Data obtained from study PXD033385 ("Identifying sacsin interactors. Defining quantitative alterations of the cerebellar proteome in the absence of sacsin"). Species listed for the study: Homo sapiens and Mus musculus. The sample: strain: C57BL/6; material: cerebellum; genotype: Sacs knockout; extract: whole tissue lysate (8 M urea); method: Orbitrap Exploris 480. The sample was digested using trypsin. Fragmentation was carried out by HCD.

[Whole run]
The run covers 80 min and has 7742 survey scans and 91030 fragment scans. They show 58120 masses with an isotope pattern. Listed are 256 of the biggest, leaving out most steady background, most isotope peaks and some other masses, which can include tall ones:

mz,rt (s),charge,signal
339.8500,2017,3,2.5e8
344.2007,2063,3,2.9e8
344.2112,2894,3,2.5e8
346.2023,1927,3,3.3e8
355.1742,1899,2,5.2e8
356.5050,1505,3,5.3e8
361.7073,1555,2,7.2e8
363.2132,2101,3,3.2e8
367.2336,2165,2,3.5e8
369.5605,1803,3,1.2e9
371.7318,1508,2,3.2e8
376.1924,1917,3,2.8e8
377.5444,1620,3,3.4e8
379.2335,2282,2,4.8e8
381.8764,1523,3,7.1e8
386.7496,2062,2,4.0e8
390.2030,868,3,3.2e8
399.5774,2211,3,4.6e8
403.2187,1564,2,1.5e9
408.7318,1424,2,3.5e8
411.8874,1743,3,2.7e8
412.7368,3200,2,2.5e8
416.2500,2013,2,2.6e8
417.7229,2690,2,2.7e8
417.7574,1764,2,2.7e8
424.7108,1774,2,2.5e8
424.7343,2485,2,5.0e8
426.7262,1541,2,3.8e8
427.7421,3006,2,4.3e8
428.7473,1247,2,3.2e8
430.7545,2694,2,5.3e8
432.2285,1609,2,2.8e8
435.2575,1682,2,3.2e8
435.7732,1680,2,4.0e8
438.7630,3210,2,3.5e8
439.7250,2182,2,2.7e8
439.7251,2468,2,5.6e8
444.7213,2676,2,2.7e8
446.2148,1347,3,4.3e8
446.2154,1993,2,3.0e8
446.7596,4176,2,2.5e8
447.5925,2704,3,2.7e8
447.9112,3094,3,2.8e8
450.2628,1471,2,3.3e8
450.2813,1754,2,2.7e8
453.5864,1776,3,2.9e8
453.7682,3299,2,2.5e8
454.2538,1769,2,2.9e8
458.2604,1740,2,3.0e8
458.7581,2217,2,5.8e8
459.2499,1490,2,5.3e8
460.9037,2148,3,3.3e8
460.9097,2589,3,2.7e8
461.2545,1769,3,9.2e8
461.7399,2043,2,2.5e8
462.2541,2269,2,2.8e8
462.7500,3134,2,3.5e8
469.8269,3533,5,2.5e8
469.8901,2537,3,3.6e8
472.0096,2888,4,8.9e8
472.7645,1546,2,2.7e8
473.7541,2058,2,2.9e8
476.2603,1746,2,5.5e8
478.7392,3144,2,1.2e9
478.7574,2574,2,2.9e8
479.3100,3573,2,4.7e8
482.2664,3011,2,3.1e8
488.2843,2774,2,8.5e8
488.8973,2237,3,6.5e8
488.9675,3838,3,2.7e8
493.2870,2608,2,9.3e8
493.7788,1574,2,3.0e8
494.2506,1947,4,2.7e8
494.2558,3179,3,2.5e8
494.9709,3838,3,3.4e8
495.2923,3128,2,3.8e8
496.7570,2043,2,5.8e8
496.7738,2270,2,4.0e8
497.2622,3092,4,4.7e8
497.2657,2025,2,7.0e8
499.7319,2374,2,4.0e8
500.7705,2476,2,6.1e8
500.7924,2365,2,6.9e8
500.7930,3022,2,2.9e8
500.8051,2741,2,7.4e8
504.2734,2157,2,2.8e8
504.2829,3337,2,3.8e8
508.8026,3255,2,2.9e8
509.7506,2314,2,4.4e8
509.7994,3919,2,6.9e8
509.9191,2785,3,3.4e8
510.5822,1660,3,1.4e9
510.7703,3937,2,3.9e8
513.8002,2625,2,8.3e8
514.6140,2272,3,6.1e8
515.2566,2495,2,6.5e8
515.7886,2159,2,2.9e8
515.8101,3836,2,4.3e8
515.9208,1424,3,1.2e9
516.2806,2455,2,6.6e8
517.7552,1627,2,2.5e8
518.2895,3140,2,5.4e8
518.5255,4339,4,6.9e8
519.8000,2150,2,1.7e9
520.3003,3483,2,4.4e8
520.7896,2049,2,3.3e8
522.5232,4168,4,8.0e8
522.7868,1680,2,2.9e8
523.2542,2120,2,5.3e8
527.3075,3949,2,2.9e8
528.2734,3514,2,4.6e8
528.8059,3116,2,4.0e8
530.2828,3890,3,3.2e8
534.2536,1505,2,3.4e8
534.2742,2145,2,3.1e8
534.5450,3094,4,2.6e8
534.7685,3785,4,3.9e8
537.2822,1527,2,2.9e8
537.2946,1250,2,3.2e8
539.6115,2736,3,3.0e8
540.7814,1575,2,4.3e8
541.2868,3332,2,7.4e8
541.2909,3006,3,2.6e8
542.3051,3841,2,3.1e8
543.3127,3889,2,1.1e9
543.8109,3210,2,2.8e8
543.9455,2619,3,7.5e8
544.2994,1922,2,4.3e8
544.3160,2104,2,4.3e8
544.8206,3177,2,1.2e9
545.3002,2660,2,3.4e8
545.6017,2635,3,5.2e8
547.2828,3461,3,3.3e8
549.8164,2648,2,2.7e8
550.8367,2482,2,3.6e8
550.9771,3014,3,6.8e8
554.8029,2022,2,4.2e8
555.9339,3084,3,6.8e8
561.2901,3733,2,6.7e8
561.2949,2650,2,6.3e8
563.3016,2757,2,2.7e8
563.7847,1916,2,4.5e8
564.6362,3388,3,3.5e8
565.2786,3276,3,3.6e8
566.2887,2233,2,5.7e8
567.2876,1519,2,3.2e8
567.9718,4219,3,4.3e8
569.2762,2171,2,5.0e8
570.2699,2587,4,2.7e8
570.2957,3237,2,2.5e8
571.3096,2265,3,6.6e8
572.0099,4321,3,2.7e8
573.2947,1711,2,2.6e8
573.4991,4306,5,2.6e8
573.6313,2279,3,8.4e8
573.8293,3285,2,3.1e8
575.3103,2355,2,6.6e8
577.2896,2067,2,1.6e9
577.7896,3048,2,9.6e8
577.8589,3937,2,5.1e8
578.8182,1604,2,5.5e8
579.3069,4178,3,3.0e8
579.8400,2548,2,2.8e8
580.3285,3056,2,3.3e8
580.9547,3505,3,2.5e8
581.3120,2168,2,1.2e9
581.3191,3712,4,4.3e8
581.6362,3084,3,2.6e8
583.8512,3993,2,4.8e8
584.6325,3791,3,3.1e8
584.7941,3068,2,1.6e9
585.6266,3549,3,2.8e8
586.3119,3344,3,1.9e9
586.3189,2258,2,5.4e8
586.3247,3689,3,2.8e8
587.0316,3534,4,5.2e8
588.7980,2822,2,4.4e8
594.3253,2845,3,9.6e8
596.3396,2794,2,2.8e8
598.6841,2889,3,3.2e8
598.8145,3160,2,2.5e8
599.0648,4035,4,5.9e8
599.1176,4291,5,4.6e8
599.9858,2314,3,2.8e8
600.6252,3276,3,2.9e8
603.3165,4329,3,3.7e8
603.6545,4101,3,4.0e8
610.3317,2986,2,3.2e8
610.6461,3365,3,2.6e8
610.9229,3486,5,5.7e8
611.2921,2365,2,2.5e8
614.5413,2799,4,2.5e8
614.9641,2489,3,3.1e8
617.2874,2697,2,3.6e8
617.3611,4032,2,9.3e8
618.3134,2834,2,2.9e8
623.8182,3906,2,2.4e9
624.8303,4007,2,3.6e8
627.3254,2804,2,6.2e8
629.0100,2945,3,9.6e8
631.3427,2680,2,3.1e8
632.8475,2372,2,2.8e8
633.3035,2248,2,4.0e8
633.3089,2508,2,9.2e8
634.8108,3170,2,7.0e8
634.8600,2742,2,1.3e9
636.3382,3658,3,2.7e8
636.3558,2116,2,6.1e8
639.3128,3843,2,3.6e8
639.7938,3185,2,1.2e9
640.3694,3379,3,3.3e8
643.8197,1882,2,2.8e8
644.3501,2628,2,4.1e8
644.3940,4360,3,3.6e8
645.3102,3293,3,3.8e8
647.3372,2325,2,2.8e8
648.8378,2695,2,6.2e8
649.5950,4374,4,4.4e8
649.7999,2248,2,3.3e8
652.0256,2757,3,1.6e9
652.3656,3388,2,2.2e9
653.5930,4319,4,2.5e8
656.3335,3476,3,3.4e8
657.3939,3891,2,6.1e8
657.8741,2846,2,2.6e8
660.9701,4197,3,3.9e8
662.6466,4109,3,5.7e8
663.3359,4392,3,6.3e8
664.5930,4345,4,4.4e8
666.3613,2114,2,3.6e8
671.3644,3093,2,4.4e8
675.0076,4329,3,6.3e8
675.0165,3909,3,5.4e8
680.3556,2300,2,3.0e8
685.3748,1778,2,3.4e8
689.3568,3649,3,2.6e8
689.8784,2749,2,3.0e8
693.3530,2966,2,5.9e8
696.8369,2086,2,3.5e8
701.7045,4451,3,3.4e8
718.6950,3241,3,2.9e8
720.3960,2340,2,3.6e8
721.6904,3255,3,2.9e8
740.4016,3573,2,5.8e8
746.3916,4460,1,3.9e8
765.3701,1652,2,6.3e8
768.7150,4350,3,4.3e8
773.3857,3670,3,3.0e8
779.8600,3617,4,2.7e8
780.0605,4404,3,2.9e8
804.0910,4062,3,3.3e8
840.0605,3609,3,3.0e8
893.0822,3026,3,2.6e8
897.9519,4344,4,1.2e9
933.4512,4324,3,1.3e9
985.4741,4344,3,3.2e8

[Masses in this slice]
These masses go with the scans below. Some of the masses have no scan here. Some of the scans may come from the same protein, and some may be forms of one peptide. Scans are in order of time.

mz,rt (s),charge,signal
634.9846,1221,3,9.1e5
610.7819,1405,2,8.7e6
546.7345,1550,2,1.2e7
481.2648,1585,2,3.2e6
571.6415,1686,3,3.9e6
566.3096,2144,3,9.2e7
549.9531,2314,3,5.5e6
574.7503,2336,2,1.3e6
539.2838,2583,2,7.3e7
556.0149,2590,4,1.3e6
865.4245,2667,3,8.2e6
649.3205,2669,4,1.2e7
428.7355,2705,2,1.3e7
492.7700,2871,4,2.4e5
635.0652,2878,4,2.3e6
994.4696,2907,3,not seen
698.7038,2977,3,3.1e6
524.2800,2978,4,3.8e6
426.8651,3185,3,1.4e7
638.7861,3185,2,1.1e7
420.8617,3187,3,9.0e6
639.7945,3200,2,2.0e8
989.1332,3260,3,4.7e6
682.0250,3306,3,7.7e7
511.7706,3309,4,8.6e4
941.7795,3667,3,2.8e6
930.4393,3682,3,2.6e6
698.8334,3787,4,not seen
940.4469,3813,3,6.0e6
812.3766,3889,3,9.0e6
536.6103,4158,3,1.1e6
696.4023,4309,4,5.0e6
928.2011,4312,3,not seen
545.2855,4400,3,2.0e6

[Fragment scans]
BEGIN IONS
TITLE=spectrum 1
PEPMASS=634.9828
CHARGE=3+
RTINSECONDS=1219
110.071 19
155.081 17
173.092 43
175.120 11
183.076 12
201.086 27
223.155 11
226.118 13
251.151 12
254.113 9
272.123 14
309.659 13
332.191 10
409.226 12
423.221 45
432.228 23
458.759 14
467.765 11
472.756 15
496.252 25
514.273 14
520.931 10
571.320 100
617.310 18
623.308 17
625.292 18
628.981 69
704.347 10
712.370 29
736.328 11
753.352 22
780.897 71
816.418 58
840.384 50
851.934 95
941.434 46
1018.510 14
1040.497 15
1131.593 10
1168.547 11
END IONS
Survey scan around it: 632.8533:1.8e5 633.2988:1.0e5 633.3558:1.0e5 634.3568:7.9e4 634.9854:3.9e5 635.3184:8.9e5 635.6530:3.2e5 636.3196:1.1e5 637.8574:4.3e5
Sequence: EAAAHRVQVTSQEYSAR
Assignment confidence: 0.99
Could also be: nothing close
Peaks accounted for:
175.12 y1
496.25 y4
625.29 y5
753.35 y6
840.38 y7
941.43 y8
1040.50 y9
1168.55 y10
712.37 y12²⁺
780.90 y13²⁺
816.42 y14²⁺
851.93 y15²⁺
201.09 b2
272.12 b3
432.23 b8²⁺
704.35 b13²⁺
736.33 y6-NH3
183.08 b2-H2O
254.11 b3-H2O
309.66 b6-H2O²⁺
423.22 b8-H2O²⁺
472.76 b9-H2O²⁺
173.09 a2
628.98 prec-H2O³⁺
110.07 imm. H

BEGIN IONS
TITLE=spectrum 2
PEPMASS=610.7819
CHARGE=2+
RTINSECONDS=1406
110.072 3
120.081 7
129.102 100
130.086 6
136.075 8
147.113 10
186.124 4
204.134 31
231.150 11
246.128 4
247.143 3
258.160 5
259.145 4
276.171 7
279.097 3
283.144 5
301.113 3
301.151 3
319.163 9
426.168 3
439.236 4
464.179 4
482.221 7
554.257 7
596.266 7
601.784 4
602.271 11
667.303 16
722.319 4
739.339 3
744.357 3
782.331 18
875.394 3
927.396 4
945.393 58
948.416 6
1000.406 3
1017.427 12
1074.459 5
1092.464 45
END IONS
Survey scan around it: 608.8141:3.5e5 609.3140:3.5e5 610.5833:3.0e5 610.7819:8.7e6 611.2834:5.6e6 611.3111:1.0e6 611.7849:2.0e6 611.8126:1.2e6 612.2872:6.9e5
Sequence: KFYDANYDGK
Assignment confidence: 0.99
Could also be: nothing close
Peaks accounted for:
147.11 y1
204.13 y2
319.16 y3
482.22 y4
596.27 y5
667.30 y6
782.33 y7
945.39 y8
1092.46 y9
276.17 b2
439.24 b3
554.26 b4
739.34 b6
1017.43 b8
1074.46 b9
129.10 y1-H2O
130.09 y1-NH3
186.12 y2-H2O
301.15 y3-H2O
927.40 y8-H2O
258.16 b2-H2O
259.15 b2-NH3
722.32 b6-NH3
1000.41 b8-NH3
601.78 prec-H2O²⁺
602.27 prec-NH3²⁺
279.10 int(YD)
301.11 int(DAN)
426.17 int(FYD)
464.18 int(YDAN)
120.08 imm. F
136.08 imm. Y

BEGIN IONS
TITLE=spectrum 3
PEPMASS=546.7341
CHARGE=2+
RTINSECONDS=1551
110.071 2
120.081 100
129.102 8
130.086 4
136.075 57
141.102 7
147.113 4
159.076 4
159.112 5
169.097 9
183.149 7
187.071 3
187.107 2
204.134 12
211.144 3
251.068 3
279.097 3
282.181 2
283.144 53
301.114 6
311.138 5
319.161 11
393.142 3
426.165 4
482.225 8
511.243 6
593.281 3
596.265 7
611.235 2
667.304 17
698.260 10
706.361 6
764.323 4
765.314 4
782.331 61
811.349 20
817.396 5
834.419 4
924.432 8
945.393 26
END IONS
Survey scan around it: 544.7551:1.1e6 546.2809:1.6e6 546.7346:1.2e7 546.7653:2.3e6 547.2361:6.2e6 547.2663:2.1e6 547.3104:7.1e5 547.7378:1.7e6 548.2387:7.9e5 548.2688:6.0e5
Compared with scan 2, this peptide measures about 128.10 Da lighter. Shared peaks include that scan's y1, y2, y3, y4, y5, y6, y7 and y8. Shifted by that mass: scan 2's b3 to 311.14 (b2 here), b4 to 426.17 (b3 here).
Sequence: FYDANYDGK
Assignment confidence: 0.99
Could also be: nothing close
Peaks accounted for:
147.11 y1
204.13 y2
319.16 y3
482.23 y4
596.27 y5
667.30 y6
782.33 y7
945.39 y8
311.14 b2
426.17 b3
129.10 y1-H2O
130.09 y1-NH3
187.11 y2-NH3
764.32 y7-H2O
283.14 a2
159.08 int(DA-CO)
187.07 int(DA)
279.10 int(YD)
301.11 int(DAN)
393.14 int(NYD)
120.08 imm. F
136.08 imm. Y

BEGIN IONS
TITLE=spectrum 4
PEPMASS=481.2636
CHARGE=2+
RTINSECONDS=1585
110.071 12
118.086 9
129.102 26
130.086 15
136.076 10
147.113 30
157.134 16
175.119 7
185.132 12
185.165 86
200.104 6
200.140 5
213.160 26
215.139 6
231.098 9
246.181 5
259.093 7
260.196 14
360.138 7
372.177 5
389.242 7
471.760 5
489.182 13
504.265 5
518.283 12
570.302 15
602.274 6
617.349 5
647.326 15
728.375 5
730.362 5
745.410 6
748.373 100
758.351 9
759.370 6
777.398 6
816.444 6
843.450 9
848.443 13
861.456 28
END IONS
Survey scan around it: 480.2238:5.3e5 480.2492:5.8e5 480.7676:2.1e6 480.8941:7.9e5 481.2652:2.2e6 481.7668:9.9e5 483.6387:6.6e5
Sequence: no peptide assigned

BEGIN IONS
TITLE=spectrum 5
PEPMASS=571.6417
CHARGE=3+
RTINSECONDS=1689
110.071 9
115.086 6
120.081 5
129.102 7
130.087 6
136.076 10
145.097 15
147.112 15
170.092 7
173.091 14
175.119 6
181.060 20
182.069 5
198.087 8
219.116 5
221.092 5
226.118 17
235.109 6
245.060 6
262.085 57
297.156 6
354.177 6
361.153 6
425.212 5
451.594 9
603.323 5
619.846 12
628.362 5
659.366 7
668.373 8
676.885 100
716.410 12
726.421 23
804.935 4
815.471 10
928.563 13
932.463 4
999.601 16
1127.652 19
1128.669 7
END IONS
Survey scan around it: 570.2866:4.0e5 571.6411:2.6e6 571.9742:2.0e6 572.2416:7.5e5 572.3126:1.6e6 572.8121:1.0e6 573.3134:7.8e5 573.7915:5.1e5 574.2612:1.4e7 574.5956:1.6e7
Sequence: NM(ox)VPQQALVIRNGEK
Assignment confidence: 0.99
Could also be: nothing close
Peaks accounted for:
147.11 y1
603.32 y5
716.41 y6
815.47 y7
928.56 y8
999.60 y9
1127.65 y10
628.36 y11²⁺
676.89 y12²⁺
451.59 y12³⁺
726.42 y13²⁺
262.09 b2
361.15 b3
129.10 y1-H2O
130.09 y1-NH3
619.85 y11-NH3²⁺
668.37 y12-NH3²⁺
198.09 b2-CH4SO
245.06 b2-NH3
297.16 b3-CH4SO
226.12 int(PQ)
354.18 int(PQQ)
425.21 int(PQQA)

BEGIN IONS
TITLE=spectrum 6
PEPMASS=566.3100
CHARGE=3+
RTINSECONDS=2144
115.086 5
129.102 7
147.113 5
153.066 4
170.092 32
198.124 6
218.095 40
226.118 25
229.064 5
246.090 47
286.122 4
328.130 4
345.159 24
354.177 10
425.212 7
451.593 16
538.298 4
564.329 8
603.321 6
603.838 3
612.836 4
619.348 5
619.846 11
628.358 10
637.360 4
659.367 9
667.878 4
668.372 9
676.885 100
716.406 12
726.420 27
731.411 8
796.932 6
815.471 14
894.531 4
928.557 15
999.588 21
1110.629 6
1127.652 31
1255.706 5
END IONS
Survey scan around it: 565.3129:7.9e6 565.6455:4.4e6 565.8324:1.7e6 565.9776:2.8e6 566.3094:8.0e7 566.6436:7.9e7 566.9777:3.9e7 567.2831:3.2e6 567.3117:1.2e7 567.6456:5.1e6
Against scan 5, the neutral mass is about 16.00 Da lighter. Recurring here: scan 5's y7, y8, y9, y10, y11²⁺, y12²⁺, y12³⁺ and y13²⁺. Shifted by that mass: that scan's b2 to 246.09, b3 to 345.16.
Sequence: NMVPQQALVIRNGEK
Assignment confidence: 0.99
Could also be: nothing close
Peaks accounted for:
147.11 y1
603.32 y5
716.41 y6
815.47 y7
928.56 y8
999.59 y9
1127.65 y10
564.33 y10²⁺
1255.71 y11
628.36 y11²⁺
676.89 y12²⁺
451.59 y12³⁺
726.42 y13²⁺
246.09 b2
345.16 b3
129.10 y1-H2O
1110.63 y10-NH3
619.35 y11-H2O²⁺
619.85 y11-NH3²⁺
667.88 y12-H2O²⁺
668.37 y12-NH3²⁺
229.06 b2-NH3
328.13 b3-NH3
218.10 a2
198.12 int(PQ-CO)
226.12 int(PQ)
354.18 int(PQQ)
425.21 int(PQQA)
538.30 int(PQQAL)

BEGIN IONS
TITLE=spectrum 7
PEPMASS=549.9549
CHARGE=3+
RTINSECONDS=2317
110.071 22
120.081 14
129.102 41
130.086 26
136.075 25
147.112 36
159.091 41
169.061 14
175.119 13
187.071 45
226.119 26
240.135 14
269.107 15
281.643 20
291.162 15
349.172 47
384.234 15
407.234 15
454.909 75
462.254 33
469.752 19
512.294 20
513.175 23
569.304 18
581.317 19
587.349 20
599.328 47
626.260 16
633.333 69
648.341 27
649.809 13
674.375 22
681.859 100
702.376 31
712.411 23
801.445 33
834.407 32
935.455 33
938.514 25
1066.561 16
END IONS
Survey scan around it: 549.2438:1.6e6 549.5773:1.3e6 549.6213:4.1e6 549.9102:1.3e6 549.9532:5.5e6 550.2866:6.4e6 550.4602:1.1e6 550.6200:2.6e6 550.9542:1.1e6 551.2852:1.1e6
Sequence: EGVPGAAGAHVDGELLR
Assignment confidence: 0.99
Could also be: nothing close
Peaks accounted for:
175.12 y1
587.35 y5
702.38 y6
801.45 y7
469.75 y8²⁺
1066.56 y10
569.30 y11²⁺
633.33 y13²⁺
681.86 y14²⁺
454.91 y14³⁺
187.07 b2
169.06 b2-H2O
226.12 int(PGA)
110.07 imm. H
Probable co-eluting peptide: MHEDINEEWISDK, 3+, precursor 549.24. Ions: y1 147.11, b2 269.11, y3 349.17, y4 462.25, b4 513.18, b5 626.26

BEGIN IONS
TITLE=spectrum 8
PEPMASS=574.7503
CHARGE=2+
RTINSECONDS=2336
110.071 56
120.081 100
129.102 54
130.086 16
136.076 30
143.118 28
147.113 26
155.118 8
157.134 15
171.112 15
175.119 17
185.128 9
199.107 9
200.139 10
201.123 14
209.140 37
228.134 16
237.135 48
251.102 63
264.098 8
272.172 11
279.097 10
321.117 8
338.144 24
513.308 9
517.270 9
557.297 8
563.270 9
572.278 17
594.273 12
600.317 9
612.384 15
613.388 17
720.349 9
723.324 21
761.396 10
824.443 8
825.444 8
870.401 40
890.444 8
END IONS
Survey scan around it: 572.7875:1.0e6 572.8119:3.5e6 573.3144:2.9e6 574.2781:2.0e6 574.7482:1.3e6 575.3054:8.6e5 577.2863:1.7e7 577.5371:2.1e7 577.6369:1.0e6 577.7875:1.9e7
Sequence: DYFEC(cam)SLSK
Assignment confidence: 0.90
Could also be: nothing close
Peaks accounted for:
147.11 y1
723.32 y6
870.40 y7
279.10 b2
129.10 y1-H2O
130.09 y1-NH3
251.10 a2
120.08 imm. F
136.08 imm. Y

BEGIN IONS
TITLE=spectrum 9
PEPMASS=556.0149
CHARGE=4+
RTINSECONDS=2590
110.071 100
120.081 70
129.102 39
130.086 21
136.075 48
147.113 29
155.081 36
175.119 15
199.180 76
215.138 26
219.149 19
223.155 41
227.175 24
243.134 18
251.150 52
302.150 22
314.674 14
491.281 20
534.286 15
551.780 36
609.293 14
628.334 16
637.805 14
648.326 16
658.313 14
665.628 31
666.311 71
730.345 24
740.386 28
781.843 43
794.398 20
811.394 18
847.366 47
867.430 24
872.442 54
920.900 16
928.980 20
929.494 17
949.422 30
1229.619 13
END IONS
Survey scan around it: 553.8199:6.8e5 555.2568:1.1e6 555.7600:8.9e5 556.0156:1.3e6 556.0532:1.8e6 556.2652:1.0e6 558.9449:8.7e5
Sequence: IIPGFMCQGGDFTRHNGTGGR
Assignment confidence: 0.99
Could also be: nothing close
Peaks accounted for:
175.12 y1
551.78 y10²⁺
609.29 y11²⁺
637.81 y12²⁺
666.31 y13²⁺
730.35 y14²⁺
781.84 y15²⁺
847.37 y16²⁺
920.90 y17²⁺
949.42 y18²⁺
665.63 y19³⁺
227.18 b2
199.18 a2
155.08 int(PG)
302.15 int(PGF)
110.07 imm. H
120.08 imm. F

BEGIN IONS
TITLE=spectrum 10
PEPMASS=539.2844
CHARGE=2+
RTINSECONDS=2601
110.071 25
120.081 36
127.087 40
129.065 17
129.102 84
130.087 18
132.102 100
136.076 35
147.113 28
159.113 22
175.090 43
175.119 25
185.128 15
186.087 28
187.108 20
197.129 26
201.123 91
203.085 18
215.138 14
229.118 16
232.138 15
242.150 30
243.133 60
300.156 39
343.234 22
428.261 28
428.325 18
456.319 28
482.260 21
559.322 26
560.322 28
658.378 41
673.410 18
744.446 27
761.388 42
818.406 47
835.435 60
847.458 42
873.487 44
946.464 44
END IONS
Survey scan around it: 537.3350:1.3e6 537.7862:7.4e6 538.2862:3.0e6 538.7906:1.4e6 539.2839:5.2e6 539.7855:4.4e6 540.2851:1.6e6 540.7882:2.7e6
Sequence: KITISDCGQL
Assignment confidence: 0.99
Could also be: nothing close
Peaks accounted for:
132.10 y1
343.23 b3
456.32 b4
658.38 b6
761.39 b7
818.41 b8
946.46 b9
242.15 y2-H2O
243.13 y2-NH3
300.16 y3-NH3
428.33 a4

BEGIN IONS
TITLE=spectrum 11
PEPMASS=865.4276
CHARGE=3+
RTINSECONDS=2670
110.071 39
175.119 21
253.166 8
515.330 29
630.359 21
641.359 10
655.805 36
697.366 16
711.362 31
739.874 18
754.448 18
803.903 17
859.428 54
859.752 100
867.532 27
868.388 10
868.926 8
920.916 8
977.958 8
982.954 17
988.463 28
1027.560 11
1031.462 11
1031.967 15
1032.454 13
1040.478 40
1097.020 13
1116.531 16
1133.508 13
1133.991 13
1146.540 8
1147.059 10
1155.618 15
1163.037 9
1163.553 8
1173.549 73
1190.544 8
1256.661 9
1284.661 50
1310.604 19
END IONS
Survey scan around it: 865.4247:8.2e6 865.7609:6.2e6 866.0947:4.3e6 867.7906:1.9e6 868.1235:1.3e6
Sequence: LREIELLC(cam)QEHGQENDDLVQR
Assignment confidence: 0.99
Could also be: nothing close
Peaks accounted for:
175.12 y1
515.33 y4
630.36 y5
859.43 y7
988.46 y8
1116.53 y9
1173.55 y10
1310.60 y11
655.81 y11²⁺
920.92 y15²⁺
1163.04 y19²⁺
641.36 b5
754.45 b6
867.53 b7
1027.56 b8
1155.62 b9
1284.66 b10
711.36 b11²⁺
739.87 b12²⁺
803.90 b13²⁺
982.95 b16²⁺
1040.48 b17²⁺
1097.02 b18²⁺
1146.54 b19²⁺
253.17 b2-NH3
1031.46 b17-H2O²⁺
1031.97 b17-NH3²⁺
1256.66 a10
859.75 prec-NH3³⁺
110.07 imm. H

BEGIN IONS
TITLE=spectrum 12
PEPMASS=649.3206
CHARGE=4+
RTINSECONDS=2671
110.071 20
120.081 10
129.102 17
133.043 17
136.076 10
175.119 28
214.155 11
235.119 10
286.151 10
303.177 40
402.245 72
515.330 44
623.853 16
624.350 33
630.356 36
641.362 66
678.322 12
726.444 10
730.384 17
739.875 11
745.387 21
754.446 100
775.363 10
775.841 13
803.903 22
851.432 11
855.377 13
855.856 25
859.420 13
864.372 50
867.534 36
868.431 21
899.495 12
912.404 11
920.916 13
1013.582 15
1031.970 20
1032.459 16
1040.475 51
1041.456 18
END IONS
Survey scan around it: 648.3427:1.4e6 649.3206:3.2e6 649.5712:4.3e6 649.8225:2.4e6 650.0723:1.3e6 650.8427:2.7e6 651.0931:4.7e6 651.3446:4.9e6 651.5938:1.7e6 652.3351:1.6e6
Same neutral mass as scan 11, in a different charge state and at about the same time. Shared peaks include scan 11's b12²⁺, b13²⁺, b17²⁺, y1, y4, y5, y7 and y15²⁺.
Sequence: LREIELLC(cam)QEHGQENDDLVQR
Assignment confidence: 0.99
Could also be: nothing close
Peaks accounted for:
175.12 y1
303.18 y2
402.25 y3
515.33 y4
630.36 y5
745.39 y6
859.42 y7
864.37 y14²⁺
920.92 y15²⁺
641.36 b5
754.45 b6
867.53 b7
739.88 b12²⁺
803.90 b13²⁺
868.43 b14²⁺
1040.48 b17²⁺
286.15 y2-NH3
775.84 y13-NH3²⁺
855.86 y14-NH3²⁺
912.40 y15-NH3²⁺
1031.97 b17-NH3²⁺
110.07 imm. H
133.04 imm. C(cam)

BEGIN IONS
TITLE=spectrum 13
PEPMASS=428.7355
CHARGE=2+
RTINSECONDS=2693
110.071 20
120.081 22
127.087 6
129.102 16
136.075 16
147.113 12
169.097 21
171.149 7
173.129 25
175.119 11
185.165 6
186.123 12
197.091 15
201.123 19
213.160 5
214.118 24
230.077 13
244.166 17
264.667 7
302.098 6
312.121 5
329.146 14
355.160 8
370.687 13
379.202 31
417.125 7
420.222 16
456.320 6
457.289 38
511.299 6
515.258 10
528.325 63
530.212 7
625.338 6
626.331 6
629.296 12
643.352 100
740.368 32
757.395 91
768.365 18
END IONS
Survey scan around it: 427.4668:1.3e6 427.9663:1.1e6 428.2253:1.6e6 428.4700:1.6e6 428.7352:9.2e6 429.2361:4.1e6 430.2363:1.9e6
Sequence: not identified

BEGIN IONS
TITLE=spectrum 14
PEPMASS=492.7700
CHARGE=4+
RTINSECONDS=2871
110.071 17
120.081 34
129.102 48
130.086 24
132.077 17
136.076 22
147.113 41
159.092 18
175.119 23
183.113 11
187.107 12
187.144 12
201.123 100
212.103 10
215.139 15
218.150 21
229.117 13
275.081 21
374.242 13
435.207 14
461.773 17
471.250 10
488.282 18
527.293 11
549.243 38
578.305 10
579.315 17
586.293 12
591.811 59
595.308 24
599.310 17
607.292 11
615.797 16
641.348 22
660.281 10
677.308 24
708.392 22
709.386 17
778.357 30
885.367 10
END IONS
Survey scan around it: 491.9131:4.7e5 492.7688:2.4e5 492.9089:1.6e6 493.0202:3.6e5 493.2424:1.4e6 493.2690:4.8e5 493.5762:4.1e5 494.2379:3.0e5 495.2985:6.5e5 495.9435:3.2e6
Sequence: KLETLLHSMEVAQNGVAK
Assignment confidence: 0.90
Could also be: nothing close
Peaks accounted for:
147.11 y1
218.15 y2
374.24 y4
488.28 y5
461.77 b8²⁺
527.29 b9²⁺
591.81 b10²⁺
641.35 b11²⁺
129.10 y1-H2O
130.09 y1-NH3
201.12 y2-NH3
471.25 y5-NH3
599.31 y6-NH3
187.14 int(TL-CO)
215.14 int(TL)
229.12 int(EV)
110.07 imm. H

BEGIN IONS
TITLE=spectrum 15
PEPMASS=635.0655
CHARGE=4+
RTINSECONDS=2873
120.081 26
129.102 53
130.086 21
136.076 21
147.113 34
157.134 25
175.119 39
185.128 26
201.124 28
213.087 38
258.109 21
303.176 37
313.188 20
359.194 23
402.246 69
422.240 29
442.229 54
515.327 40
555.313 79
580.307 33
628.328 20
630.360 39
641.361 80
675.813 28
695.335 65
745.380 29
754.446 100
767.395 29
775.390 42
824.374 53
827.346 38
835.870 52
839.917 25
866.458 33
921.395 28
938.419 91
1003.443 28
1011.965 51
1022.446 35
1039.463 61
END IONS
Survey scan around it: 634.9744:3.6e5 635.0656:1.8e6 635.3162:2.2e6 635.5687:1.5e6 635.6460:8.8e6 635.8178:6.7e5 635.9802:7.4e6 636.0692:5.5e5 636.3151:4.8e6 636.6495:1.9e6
Relative to scan 12, the neutral mass is about 57.02 Da lighter. Shared peaks include that scan's b5, b6, y1, y2, y3, y4, y5 and y6. Shifted by that mass, divided by the ion's charge: that scan's b13²⁺ to 775.39, b14²⁺ to 839.92, b17²⁺ to 1011.97, y14²⁺ to 835.87.
Sequence: LREIELLCQEHGQENDDLVQR
Assignment confidence: 0.99
Could also be: nothing close
Peaks accounted for:
175.12 y1
303.18 y2
402.25 y3
515.33 y4
630.36 y5
745.38 y6
835.87 y14²⁺
641.36 b5
754.45 b6
775.39 b13²⁺
839.92 b14²⁺
1011.97 b17²⁺
827.35 y14-NH3²⁺
1003.44 b17-NH3²⁺
258.11 int(QE)

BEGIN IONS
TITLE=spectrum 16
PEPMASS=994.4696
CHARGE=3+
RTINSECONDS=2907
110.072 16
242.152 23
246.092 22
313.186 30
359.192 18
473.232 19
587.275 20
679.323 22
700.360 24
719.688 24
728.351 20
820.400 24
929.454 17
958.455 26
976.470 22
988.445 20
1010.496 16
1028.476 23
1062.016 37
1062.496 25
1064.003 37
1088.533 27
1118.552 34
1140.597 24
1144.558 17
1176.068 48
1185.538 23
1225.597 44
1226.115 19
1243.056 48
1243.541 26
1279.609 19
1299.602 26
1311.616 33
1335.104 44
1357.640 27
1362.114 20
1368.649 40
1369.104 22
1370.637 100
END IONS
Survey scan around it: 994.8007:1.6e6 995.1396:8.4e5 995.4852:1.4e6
Sequence: MNNGDVDLTNDRYSM(ox)VGGNLVINNPDK
Assignment confidence: 0.90
Could also be: nothing close
Peaks accounted for:
359.19 y3
473.23 y4
587.28 y5
700.36 y6
1140.60 y11
1062.02 y19²⁺
1118.55 y20²⁺
1176.07 y21²⁺
1225.60 y22²⁺
1311.62 y24²⁺
1368.65 y25²⁺
246.09 b2
988.45 prec-H2O³⁺

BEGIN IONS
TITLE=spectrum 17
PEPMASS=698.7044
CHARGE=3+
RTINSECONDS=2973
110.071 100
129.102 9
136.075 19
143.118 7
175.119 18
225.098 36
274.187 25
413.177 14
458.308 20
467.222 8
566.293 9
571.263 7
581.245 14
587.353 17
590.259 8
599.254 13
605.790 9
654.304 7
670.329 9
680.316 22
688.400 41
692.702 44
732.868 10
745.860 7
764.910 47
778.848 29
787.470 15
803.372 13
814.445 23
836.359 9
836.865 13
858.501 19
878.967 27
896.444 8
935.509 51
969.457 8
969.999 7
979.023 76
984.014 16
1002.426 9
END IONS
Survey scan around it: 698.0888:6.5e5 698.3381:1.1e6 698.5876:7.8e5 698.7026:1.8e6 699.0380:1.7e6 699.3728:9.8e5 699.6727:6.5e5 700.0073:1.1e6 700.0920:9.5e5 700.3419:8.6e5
Sequence: HSIEVPIPRDGEYVVEVR
Assignment confidence: 0.90
Could also be: nothing close
Peaks accounted for:
175.12 y1
274.19 y2
764.91 y13²⁺
814.45 y14²⁺
878.97 y15²⁺
935.51 y16²⁺
979.02 y17²⁺
225.10 b2
467.22 b4
566.29 b5
692.70 prec-H2O³⁺
110.07 imm. H
136.08 imm. Y

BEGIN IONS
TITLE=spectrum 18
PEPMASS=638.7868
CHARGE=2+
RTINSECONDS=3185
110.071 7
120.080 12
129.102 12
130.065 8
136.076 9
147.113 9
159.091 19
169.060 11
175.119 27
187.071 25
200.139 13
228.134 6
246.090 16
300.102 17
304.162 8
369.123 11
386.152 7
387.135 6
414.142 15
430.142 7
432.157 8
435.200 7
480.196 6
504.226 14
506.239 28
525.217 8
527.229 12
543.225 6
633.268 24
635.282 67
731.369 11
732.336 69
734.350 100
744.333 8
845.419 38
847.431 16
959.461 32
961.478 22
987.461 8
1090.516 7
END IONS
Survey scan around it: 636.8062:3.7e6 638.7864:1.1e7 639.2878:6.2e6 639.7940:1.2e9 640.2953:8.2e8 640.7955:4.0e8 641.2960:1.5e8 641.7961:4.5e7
Sequence: EGMNIVEAM(ox)E(-h2o)R
Assignment confidence: 0.60
Could also be: EGMNIVE(-h2o)AM(ox)ER (0.15)
Too few site-determining ions to place the modification firmly.
Fragments explained for the leading candidate:
175.12 y1
504.23 y4
633.27 y5
732.34 y6
845.42 y7
959.46 y8
1090.52 y9
187.07 b2
432.16 b4
169.06 b2-H2O
300.10 b3-H2O
414.14 b4-H2O
527.23 b5-H2O
200.14 int(NI-CO)
228.13 int(NI)
246.09 int(MN)

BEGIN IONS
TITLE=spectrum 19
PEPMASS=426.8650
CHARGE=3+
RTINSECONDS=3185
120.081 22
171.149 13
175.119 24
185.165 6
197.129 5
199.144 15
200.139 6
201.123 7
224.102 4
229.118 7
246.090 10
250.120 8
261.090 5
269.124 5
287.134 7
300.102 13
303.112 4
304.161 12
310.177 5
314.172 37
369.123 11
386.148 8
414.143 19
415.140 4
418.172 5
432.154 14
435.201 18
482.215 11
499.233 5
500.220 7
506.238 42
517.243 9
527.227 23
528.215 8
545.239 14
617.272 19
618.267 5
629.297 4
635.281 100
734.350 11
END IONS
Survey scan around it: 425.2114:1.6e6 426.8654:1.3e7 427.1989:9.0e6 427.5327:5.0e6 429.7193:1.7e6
Sequence: EGMNIVEAMER
Assignment confidence: 0.99
Could also be: nothing close
Peaks accounted for:
175.12 y1
304.16 y2
435.20 y3
506.24 y4
635.28 y5
734.35 y6
432.15 b4
545.24 b5
287.13 y2-NH3
418.17 y3-NH3
617.27 y5-H2O
300.10 b3-H2O
414.14 b4-H2O
527.23 b5-H2O
528.22 b5-NH3
517.24 a5
201.12 int(VE-CO)
229.12 int(VE)
246.09 int(MN)
261.09 int(ME)
303.11 int(GMN)

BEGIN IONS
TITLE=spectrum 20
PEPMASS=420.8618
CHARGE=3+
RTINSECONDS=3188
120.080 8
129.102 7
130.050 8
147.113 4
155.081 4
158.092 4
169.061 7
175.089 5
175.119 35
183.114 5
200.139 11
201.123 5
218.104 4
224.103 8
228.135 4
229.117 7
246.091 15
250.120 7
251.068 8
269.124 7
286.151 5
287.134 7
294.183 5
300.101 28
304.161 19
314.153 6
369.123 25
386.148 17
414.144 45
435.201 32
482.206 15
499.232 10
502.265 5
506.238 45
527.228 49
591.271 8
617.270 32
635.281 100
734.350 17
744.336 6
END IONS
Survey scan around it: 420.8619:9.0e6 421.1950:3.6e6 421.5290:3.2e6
Compared with scan 19, this peptide measures about 18.01 Da lighter. The peaks in common include scan 19's y1, y2, y3, y4, y5 and y6. Moved by the same mass: scan 19's b4 to 414.14, b5 to 527.23.
Sequence: (pyro)-EGMNIVEAMER
Assignment confidence: 0.75
Could also be: nothing close
Peaks accounted for:
175.12 y1
304.16 y2
435.20 y3
218.10 y3²⁺
506.24 y4
635.28 y5
734.35 y6
169.06 b2
300.10 b3
414.14 b4
527.23 b5
158.09 y1-NH3
286.15 y2-H2O
287.13 y2-NH3
617.27 y5-H2O
386.15 a4
499.23 a5
200.14 int(NI-CO)
201.12 int(VE-CO)
228.14 int(NI)
229.12 int(VE)
246.09 int(MN)

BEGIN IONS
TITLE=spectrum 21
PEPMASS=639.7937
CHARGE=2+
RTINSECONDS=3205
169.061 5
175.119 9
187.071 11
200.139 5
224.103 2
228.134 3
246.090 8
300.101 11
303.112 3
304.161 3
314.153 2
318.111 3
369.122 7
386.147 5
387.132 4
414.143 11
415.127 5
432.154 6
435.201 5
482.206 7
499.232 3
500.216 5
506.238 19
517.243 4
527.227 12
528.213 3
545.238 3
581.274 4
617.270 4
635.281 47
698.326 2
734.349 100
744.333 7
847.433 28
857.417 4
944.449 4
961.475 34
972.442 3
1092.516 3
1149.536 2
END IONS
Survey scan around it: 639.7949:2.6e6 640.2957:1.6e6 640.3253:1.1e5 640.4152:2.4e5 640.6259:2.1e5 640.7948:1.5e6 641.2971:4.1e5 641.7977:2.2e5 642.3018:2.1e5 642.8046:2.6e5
Same neutral mass as scan 19, at another charge and at about the same time. Shared peaks include that scan's b4, b5, y1, y2, y3, y4, y5 and y6.
Sequence: EGMNIVEAMER
Assignment confidence: 0.99
Could also be: nothing close
Peaks accounted for:
175.12 y1
304.16 y2
435.20 y3
506.24 y4
635.28 y5
734.35 y6
847.43 y7
961.48 y8
1092.52 y9
1149.54 y10
187.07 b2
318.11 b3
432.15 b4
545.24 b5
617.27 y5-H2O
944.45 y8-NH3
169.06 b2-H2O
300.10 b3-H2O
414.14 b4-H2O
415.13 b4-NH3
527.23 b5-H2O
528.21 b5-NH3
517.24 a5
200.14 int(NI-CO)
228.13 int(NI)
246.09 int(MN)
303.11 int(GMN)

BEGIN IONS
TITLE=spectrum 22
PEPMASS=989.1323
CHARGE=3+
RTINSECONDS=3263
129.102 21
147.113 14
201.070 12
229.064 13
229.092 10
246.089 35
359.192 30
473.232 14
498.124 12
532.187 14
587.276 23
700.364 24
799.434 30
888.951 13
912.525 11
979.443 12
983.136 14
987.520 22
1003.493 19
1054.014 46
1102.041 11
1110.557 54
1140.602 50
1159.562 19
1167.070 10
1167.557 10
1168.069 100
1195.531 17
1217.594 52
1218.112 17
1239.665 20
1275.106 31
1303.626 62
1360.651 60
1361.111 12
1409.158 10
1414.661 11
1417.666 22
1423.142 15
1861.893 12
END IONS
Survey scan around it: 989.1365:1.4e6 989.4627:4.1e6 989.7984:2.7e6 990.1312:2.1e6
Relative to scan 16, the neutral mass is about 16.01 Da lighter. Recurring here: that scan's b2, y3, y4, y5, y6 and y11. Shifted by that mass, divided by the ion's charge: scan 16's y19²⁺ to 1054.01, y20²⁺ to 1110.56, y21²⁺ to 1168.07, y22²⁺ to 1217.59, y24²⁺ to 1303.63.
Sequence: MNNGDVDLTNDRYSMVGGNLVINNPDK
Assignment confidence: 0.99
Could also be: nothing close
Peaks accounted for:
147.11 y1
359.19 y3
473.23 y4
587.28 y5
700.36 y6
799.43 y7
912.53 y8
1140.60 y11
1239.67 y12
888.95 y16²⁺
1003.49 y18²⁺
1054.01 y19²⁺
1110.56 y20²⁺
1168.07 y21²⁺
1217.59 y22²⁺
1275.11 y23²⁺
1303.63 y24²⁺
1360.65 y25²⁺
1417.67 y26²⁺
246.09 b2
532.19 b5
129.10 y1-H2O
1102.04 y20-NH3²⁺
1159.56 y21-NH3²⁺
1409.16 y26-NH3²⁺
229.06 b2-NH3
983.14 prec-H2O³⁺
229.09 int(NN)

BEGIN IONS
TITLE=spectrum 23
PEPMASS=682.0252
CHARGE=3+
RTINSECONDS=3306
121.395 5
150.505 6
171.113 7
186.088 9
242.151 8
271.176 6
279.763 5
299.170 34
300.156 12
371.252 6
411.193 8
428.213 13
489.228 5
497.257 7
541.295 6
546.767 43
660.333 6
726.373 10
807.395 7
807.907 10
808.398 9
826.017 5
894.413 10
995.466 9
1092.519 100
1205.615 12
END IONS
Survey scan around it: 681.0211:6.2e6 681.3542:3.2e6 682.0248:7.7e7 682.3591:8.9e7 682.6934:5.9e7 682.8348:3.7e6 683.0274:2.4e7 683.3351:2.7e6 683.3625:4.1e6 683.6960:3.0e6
Sequence: IGQLQGEIIPTSFYHQGR
Assignment confidence: 0.99
Could also be: nothing close
Peaks accounted for:
497.26 y4
660.33 y5
807.40 y6
894.41 y7
995.47 y8
1092.52 y9
546.77 y9²⁺
1205.62 y10
171.11 b2
299.17 b3
726.37 b7
489.23 y8-H2O²⁺
807.91 y14-H2O²⁺
808.40 y14-NH3²⁺
271.18 a3
186.09 int(GQ)
242.15 int(QL)
300.16 int(GEI)
428.21 int(LQGE)

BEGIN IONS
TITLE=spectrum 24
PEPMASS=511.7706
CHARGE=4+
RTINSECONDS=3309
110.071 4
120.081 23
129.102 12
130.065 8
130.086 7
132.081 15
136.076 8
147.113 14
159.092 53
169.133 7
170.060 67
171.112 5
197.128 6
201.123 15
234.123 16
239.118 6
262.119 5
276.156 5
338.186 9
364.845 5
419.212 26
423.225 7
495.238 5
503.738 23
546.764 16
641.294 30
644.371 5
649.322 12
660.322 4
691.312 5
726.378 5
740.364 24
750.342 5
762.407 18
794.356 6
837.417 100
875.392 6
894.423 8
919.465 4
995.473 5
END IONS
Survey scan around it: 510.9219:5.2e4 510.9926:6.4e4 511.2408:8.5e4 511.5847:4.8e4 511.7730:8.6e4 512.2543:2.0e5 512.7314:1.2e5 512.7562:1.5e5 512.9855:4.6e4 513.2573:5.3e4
The same neutral mass as scan 23, in a different charge state and at about the same time. Recurring here: scan 23's b2, b7, y5, y7, y8 and y9²⁺.
Sequence: IGQLQGEIIPTSFYHQGR
Assignment confidence: 0.90
Could also be: nothing close
Peaks accounted for:
660.32 y5
894.42 y7
995.47 y8
546.76 y9²⁺
364.85 y9³⁺
171.11 b2
726.38 b7
110.07 imm. H
120.08 imm. F
136.08 imm. Y

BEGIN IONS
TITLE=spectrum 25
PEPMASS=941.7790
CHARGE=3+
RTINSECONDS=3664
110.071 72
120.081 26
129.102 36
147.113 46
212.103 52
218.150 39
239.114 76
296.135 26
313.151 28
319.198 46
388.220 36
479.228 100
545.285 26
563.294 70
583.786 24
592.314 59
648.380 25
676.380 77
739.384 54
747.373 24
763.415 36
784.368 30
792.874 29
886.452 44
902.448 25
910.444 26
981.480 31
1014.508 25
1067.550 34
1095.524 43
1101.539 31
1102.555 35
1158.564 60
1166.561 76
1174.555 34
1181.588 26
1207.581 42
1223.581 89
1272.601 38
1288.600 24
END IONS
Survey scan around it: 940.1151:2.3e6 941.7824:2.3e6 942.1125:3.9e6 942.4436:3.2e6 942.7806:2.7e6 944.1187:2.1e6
Sequence: HTGPGILSM(diox)ANAGPNTNGSQFFIC(cam)TAK
Assignment confidence: 0.75
Could also be: nothing close
Peaks accounted for:
147.11 y1
218.15 y2
319.20 y3
479.23 y4
592.31 y5
739.38 y6
886.45 y7
1014.51 y8
1101.54 y9
1158.56 y10
1272.60 y11
792.87 y14²⁺
239.11 b2
296.14 b3
563.29 b6
676.38 b7
763.42 b8
129.10 y1-H2O
784.37 y14-NH3²⁺
545.29 b6-H2O
648.38 a7
212.10 int(PN)
313.15 int(PNT)
110.07 imm. H
120.08 imm. F

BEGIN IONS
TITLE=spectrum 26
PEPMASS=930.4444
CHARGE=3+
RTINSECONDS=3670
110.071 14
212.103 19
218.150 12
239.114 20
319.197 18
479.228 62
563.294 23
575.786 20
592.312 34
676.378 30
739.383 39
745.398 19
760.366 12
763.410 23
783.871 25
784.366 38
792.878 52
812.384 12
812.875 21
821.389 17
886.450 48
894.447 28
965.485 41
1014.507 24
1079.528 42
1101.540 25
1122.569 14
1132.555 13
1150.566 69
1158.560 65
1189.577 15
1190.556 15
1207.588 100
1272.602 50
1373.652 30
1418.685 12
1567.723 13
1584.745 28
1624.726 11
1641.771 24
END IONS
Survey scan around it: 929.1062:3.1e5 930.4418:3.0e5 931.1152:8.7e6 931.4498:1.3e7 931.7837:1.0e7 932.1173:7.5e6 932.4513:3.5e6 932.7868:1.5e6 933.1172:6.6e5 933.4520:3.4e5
Sequence: HTGPGILS(-h2o)M(ox)ANAGPNTNGSQFFIC(cam)TAK
Assignment confidence: 0.55
Could also be: nothing close
Peaks accounted for:
218.15 y2
319.20 y3
479.23 y4
592.31 y5
739.38 y6
886.45 y7
1014.51 y8
1101.54 y9
1158.56 y10
1272.60 y11
1373.65 y12
1584.75 y14
792.88 y14²⁺
1641.77 y15
821.39 y15²⁺
239.11 b2
563.29 b6
676.38 b7
745.40 b8
1567.72 y14-NH3
783.87 y14-H2O²⁺
784.37 y14-NH3²⁺
812.38 y15-H2O²⁺
812.88 y15-NH3²⁺
1190.56 y23-NH3²⁺
212.10 int(PN)
110.07 imm. H

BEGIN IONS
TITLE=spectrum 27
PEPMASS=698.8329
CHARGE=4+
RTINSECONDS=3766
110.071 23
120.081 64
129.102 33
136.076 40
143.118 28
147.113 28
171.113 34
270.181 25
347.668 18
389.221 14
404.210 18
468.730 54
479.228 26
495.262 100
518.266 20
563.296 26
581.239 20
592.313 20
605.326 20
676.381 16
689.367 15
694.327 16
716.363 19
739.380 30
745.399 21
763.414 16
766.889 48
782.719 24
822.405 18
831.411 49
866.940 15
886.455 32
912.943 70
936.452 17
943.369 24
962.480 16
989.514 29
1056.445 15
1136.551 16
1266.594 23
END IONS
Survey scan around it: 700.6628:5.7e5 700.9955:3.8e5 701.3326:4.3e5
Sequence: HTGPGILSMANAGPNTN(deam)GSQFFIC(cam)TAK
Assignment confidence: 0.55
Could also be: HTGPGILSMAN(deam)AGPNTNGSQFFIC(cam)TAK (0.10); HTGPGILSMANAGPN(deam)TNGSQFFIC(cam)TAK (0.10)
Too few site-determining ions to place the modification firmly.
Fragments explained for the leading candidate:
147.11 y1
479.23 y4
592.31 y5
739.38 y6
886.46 y7
563.30 b6
676.38 b7
763.41 b8
129.10 y1-H2O
745.40 b8-H2O
694.33 prec-H2O⁴⁺
110.07 imm. H
120.08 imm. F

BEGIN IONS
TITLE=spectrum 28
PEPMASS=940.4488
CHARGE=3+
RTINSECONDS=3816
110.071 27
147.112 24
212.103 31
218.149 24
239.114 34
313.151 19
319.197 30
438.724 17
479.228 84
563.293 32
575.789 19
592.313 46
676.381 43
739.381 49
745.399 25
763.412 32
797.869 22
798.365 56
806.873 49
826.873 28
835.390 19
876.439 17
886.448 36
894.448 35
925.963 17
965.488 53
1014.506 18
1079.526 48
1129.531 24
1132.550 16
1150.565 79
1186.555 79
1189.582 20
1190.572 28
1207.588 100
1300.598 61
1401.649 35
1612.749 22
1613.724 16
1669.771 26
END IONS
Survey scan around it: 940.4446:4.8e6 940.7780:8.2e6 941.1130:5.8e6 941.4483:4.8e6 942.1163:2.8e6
Sequence: HTGPGILSMANAGPNTNGS(fo)QFFIC(cam)TAK
Assignment confidence: 0.90
Could also be: nothing close
Peaks accounted for:
147.11 y1
218.15 y2
319.20 y3
479.23 y4
592.31 y5
739.38 y6
886.45 y7
1014.51 y8
1129.53 y9
1186.56 y10
1300.60 y11
1401.65 y12
1612.75 y14
806.87 y14²⁺
1669.77 y15
835.39 y15²⁺
239.11 b2
563.29 b6
676.38 b7
763.41 b8
894.45 b9
965.49 b10
1079.53 b11
1150.57 b12
575.79 b12²⁺
1207.59 b13
797.87 y14-H2O²⁺
798.37 y14-NH3²⁺
826.87 y15-NH3²⁺
745.40 b8-H2O
876.44 b9-H2O
438.72 b9-H2O²⁺
1132.55 b12-H2O
1189.58 b13-H2O
1190.57 b13-NH3
212.10 int(PN)
313.15 int(PNT)
110.07 imm. H

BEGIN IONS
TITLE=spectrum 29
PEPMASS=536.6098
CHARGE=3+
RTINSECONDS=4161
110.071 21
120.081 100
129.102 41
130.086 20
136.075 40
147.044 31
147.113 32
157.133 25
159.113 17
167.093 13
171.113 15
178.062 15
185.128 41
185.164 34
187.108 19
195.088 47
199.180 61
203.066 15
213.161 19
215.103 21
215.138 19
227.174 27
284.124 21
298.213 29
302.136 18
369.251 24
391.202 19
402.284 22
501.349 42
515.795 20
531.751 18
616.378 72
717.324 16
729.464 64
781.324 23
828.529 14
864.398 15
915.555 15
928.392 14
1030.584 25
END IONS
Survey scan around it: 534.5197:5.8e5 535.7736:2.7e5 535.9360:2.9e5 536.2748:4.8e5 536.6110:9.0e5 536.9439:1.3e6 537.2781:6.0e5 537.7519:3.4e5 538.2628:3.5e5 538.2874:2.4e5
Sequence: ILALAPTFEM(ox)NPM(ox)K
Assignment confidence: 0.90
Could also be: nothing close
Peaks accounted for:
147.11 y1
391.20 y3
781.32 y6
928.39 y7
227.17 b2
298.21 b3
129.10 y1-H2O
130.09 y1-NH3
717.32 y6-CH4SO
864.40 y7-CH4SO
199.18 a2
369.25 int(LALA)
120.08 imm. F

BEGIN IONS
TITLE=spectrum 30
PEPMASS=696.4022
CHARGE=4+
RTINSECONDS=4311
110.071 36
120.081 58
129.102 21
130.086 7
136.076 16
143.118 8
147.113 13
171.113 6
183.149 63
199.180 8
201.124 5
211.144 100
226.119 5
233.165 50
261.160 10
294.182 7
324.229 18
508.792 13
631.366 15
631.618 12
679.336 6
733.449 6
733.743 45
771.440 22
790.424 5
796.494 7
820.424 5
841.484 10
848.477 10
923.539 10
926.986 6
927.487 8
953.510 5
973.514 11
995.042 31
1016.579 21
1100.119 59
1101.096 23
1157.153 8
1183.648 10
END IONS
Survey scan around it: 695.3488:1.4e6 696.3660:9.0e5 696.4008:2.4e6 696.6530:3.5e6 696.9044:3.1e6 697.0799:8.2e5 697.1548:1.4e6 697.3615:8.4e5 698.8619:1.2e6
Sequence: FIPLIPIPERTTKPYPADIVVQFK
Assignment confidence: 0.90
Could also be: nothing close
Peaks accounted for:
147.11 y1
294.18 y2
1016.58 y9
508.79 y9²⁺
995.04 y17²⁺
1100.12 y19²⁺
733.74 y19³⁺
771.44 y20³⁺
841.48 y22³⁺
631.37 y22⁴⁺
261.16 b2
129.10 y1-H2O
130.09 y1-NH3
923.54 b16-H2O²⁺
233.17 a2
183.15 int(IP-CO)
211.14 int(IP)
324.23 int(IPL)
120.08 imm. F
136.08 imm. Y
631.62 y22⁴⁺ isotope

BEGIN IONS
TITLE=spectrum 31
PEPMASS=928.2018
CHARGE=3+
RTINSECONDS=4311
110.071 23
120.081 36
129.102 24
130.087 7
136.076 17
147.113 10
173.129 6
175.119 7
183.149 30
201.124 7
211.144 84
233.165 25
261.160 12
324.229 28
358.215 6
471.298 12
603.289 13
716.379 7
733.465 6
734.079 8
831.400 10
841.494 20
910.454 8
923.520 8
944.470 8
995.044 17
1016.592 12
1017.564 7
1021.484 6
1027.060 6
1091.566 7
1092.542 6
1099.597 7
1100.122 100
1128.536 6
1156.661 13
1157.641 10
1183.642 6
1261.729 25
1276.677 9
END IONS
The same neutral mass as scan 30, in a different charge state and at about the same time. The peaks in common include that scan's b2, y1, y9, y17²⁺ and y19²⁺.
Sequence: FIPLIPIPERTTKPYPADIVVQFK
Assignment confidence: 0.90
Could also be: nothing close
Peaks accounted for:
147.11 y1
733.47 y6
1016.59 y9
1276.68 y11
995.04 y17²⁺
1100.12 y19²⁺
1156.66 y20²⁺
1261.73 y22²⁺
261.16 b2
358.22 b3
471.30 b4
129.10 y1-H2O
130.09 y1-NH3
923.52 b16-H2O²⁺
233.17 a2
183.15 int(IP-CO)
211.14 int(IP)
324.23 int(IPL)
120.08 imm. F
136.08 imm. Y

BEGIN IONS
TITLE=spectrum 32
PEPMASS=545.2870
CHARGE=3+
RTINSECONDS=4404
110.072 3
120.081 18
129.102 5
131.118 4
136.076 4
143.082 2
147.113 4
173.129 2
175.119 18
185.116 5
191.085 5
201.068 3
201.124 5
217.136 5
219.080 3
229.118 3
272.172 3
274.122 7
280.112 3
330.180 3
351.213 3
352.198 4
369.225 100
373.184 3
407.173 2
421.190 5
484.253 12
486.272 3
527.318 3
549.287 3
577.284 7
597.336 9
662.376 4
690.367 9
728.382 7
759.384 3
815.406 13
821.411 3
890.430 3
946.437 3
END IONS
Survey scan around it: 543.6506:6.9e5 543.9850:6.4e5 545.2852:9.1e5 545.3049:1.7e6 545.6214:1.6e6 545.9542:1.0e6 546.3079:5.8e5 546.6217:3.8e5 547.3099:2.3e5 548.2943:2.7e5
Sequence: LC(cam)FVGLISM(ox)IDPPR
Assignment confidence: 0.50
Could also be: LC(cam)FVGLLSM(ox)IDPPR (0.50)
The I/L forms fit the peaks equally well.
Fragments explained for the leading candidate:
175.12 y1
272.17 y2
369.23 y3
185.12 y3²⁺
484.25 y4
597.34 y5
274.12 b2
421.19 b3
577.28 b5
690.37 b6
351.21 y3-H2O
352.20 y3-NH3
549.29 y10-NH3²⁺
173.13 int(IS-CO)
201.12 int(IS)
229.12 int(ID)
407.17 int(C(cam)FV)
120.08 imm. F

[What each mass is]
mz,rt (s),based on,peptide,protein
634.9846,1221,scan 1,EAAAHRVQVTSQEYSAR,Cntn1
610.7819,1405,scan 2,KFYDANYDGK,Mapre2
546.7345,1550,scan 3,FYDANYDGK,Mapre2
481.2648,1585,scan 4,not assigned,-
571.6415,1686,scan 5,NM(ox)VPQQALVIRNGEK,Atp1a1
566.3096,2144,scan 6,NMVPQQALVIRNGEK,Atp1a1
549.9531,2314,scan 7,EGVPGAAGAHVDGELLR,Gripap1
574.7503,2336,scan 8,DYFEC(cam)SLSK,Pde4b
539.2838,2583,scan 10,KITISDCGQL,Ppia
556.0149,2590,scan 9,IIPGFMCQGGDFTRHNGTGGR,Ppia
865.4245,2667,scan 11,LREIELLC(cam)QEHGQENDDLVQR,Mapre2
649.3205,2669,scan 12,LREIELLC(cam)QEHGQENDDLVQR,Mapre2
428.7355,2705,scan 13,not assigned,-
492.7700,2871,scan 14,KLETLLHSMEVAQNGVAK,Snph
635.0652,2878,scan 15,LREIELLCQEHGQENDDLVQR,Mapre2
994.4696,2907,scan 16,MNNGDVDLTNDRYSM(ox)VGGNLVINNPDK,Cntn1
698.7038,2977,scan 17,HSIEVPIPRDGEYVVEVR,Cntn1
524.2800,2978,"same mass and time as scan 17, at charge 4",HSIEVPIPRDGEYVVEVR,Cntn1
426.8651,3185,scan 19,EGMNIVEAMER,Ppia
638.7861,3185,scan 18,EGMNIVEAM(ox)E(-h2o)R (uncertain),"Ppia, if the peptide is right"
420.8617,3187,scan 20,(pyro)-EGMNIVEAMER (uncertain),"Ppia, if the peptide is right"
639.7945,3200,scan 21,EGMNIVEAMER,Ppia
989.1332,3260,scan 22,MNNGDVDLTNDRYSMVGGNLVINNPDK,Cntn1
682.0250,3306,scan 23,IGQLQGEIIPTSFYHQGR,Adam23
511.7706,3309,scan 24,IGQLQGEIIPTSFYHQGR,Adam23
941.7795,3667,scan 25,HTGPGILSM(diox)ANAGPNTNGSQFFIC(cam)TAK (uncertain),"Ppia, if the peptide is right"
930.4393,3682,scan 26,HTGPGILS(-h2o)M(ox)ANAGPNTNGSQFFIC(cam)TAK (uncertain),"Ppia, if the peptide is right"
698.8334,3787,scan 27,HTGPGILSMANAGPNTN(deam)GSQFFIC(cam)TAK (uncertain),"Ppia, if the peptide is right"
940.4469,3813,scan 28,HTGPGILSMANAGPNTNGS(fo)QFFIC(cam)TAK,Ppia
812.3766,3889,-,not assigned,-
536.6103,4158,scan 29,ILALAPTFEM(ox)NPM(ox)K,Cntn1
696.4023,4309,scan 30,FIPLIPIPERTTKPYPADIVVQFK,Cntn1
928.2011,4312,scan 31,FIPLIPIPERTTKPYPADIVVQFK,Cntn1
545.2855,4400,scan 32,LC(cam)FVGLISM(ox)IDPPR (I or L uncertain),Atp1a1 (or a close relative)

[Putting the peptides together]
- Scans 1, 16, 17, 22, 29, 30 and 31: 5 peptides of Contactin-1 (Cntn1, P12960). These scans cover residues 79-105, 226-249, 408-421, 853-869 and 962-979 of its 1020 residues.
- Scans 2, 3, 11, 12 and 15: 3 peptides of Microtubule-associated protein RP/EB family member 2 (Mapre2, Q8R001). These scans cover residues 155-164 and 271-291 of its 326 residues.
- Scans 5, 6 and 32: 2 peptides of Sodium/potassium-transporting ATPase subunit alpha-1 (Atp1a1, Q8VDN2). These scans cover residues 163-177 and 583-596 of its 1023 residues. 1 of the peptides could also come from a close relative.
- Scans 9, 10, 19, 21 and 28: 4 peptides of Peptidyl-prolyl cis-trans isomerase A (Ppia, P17742). These scans cover residues 56-76, 92-118, 134-144 and 155-164 of its 164 residues. Scans 18, 20, 25, 26 and 27 may belong here too.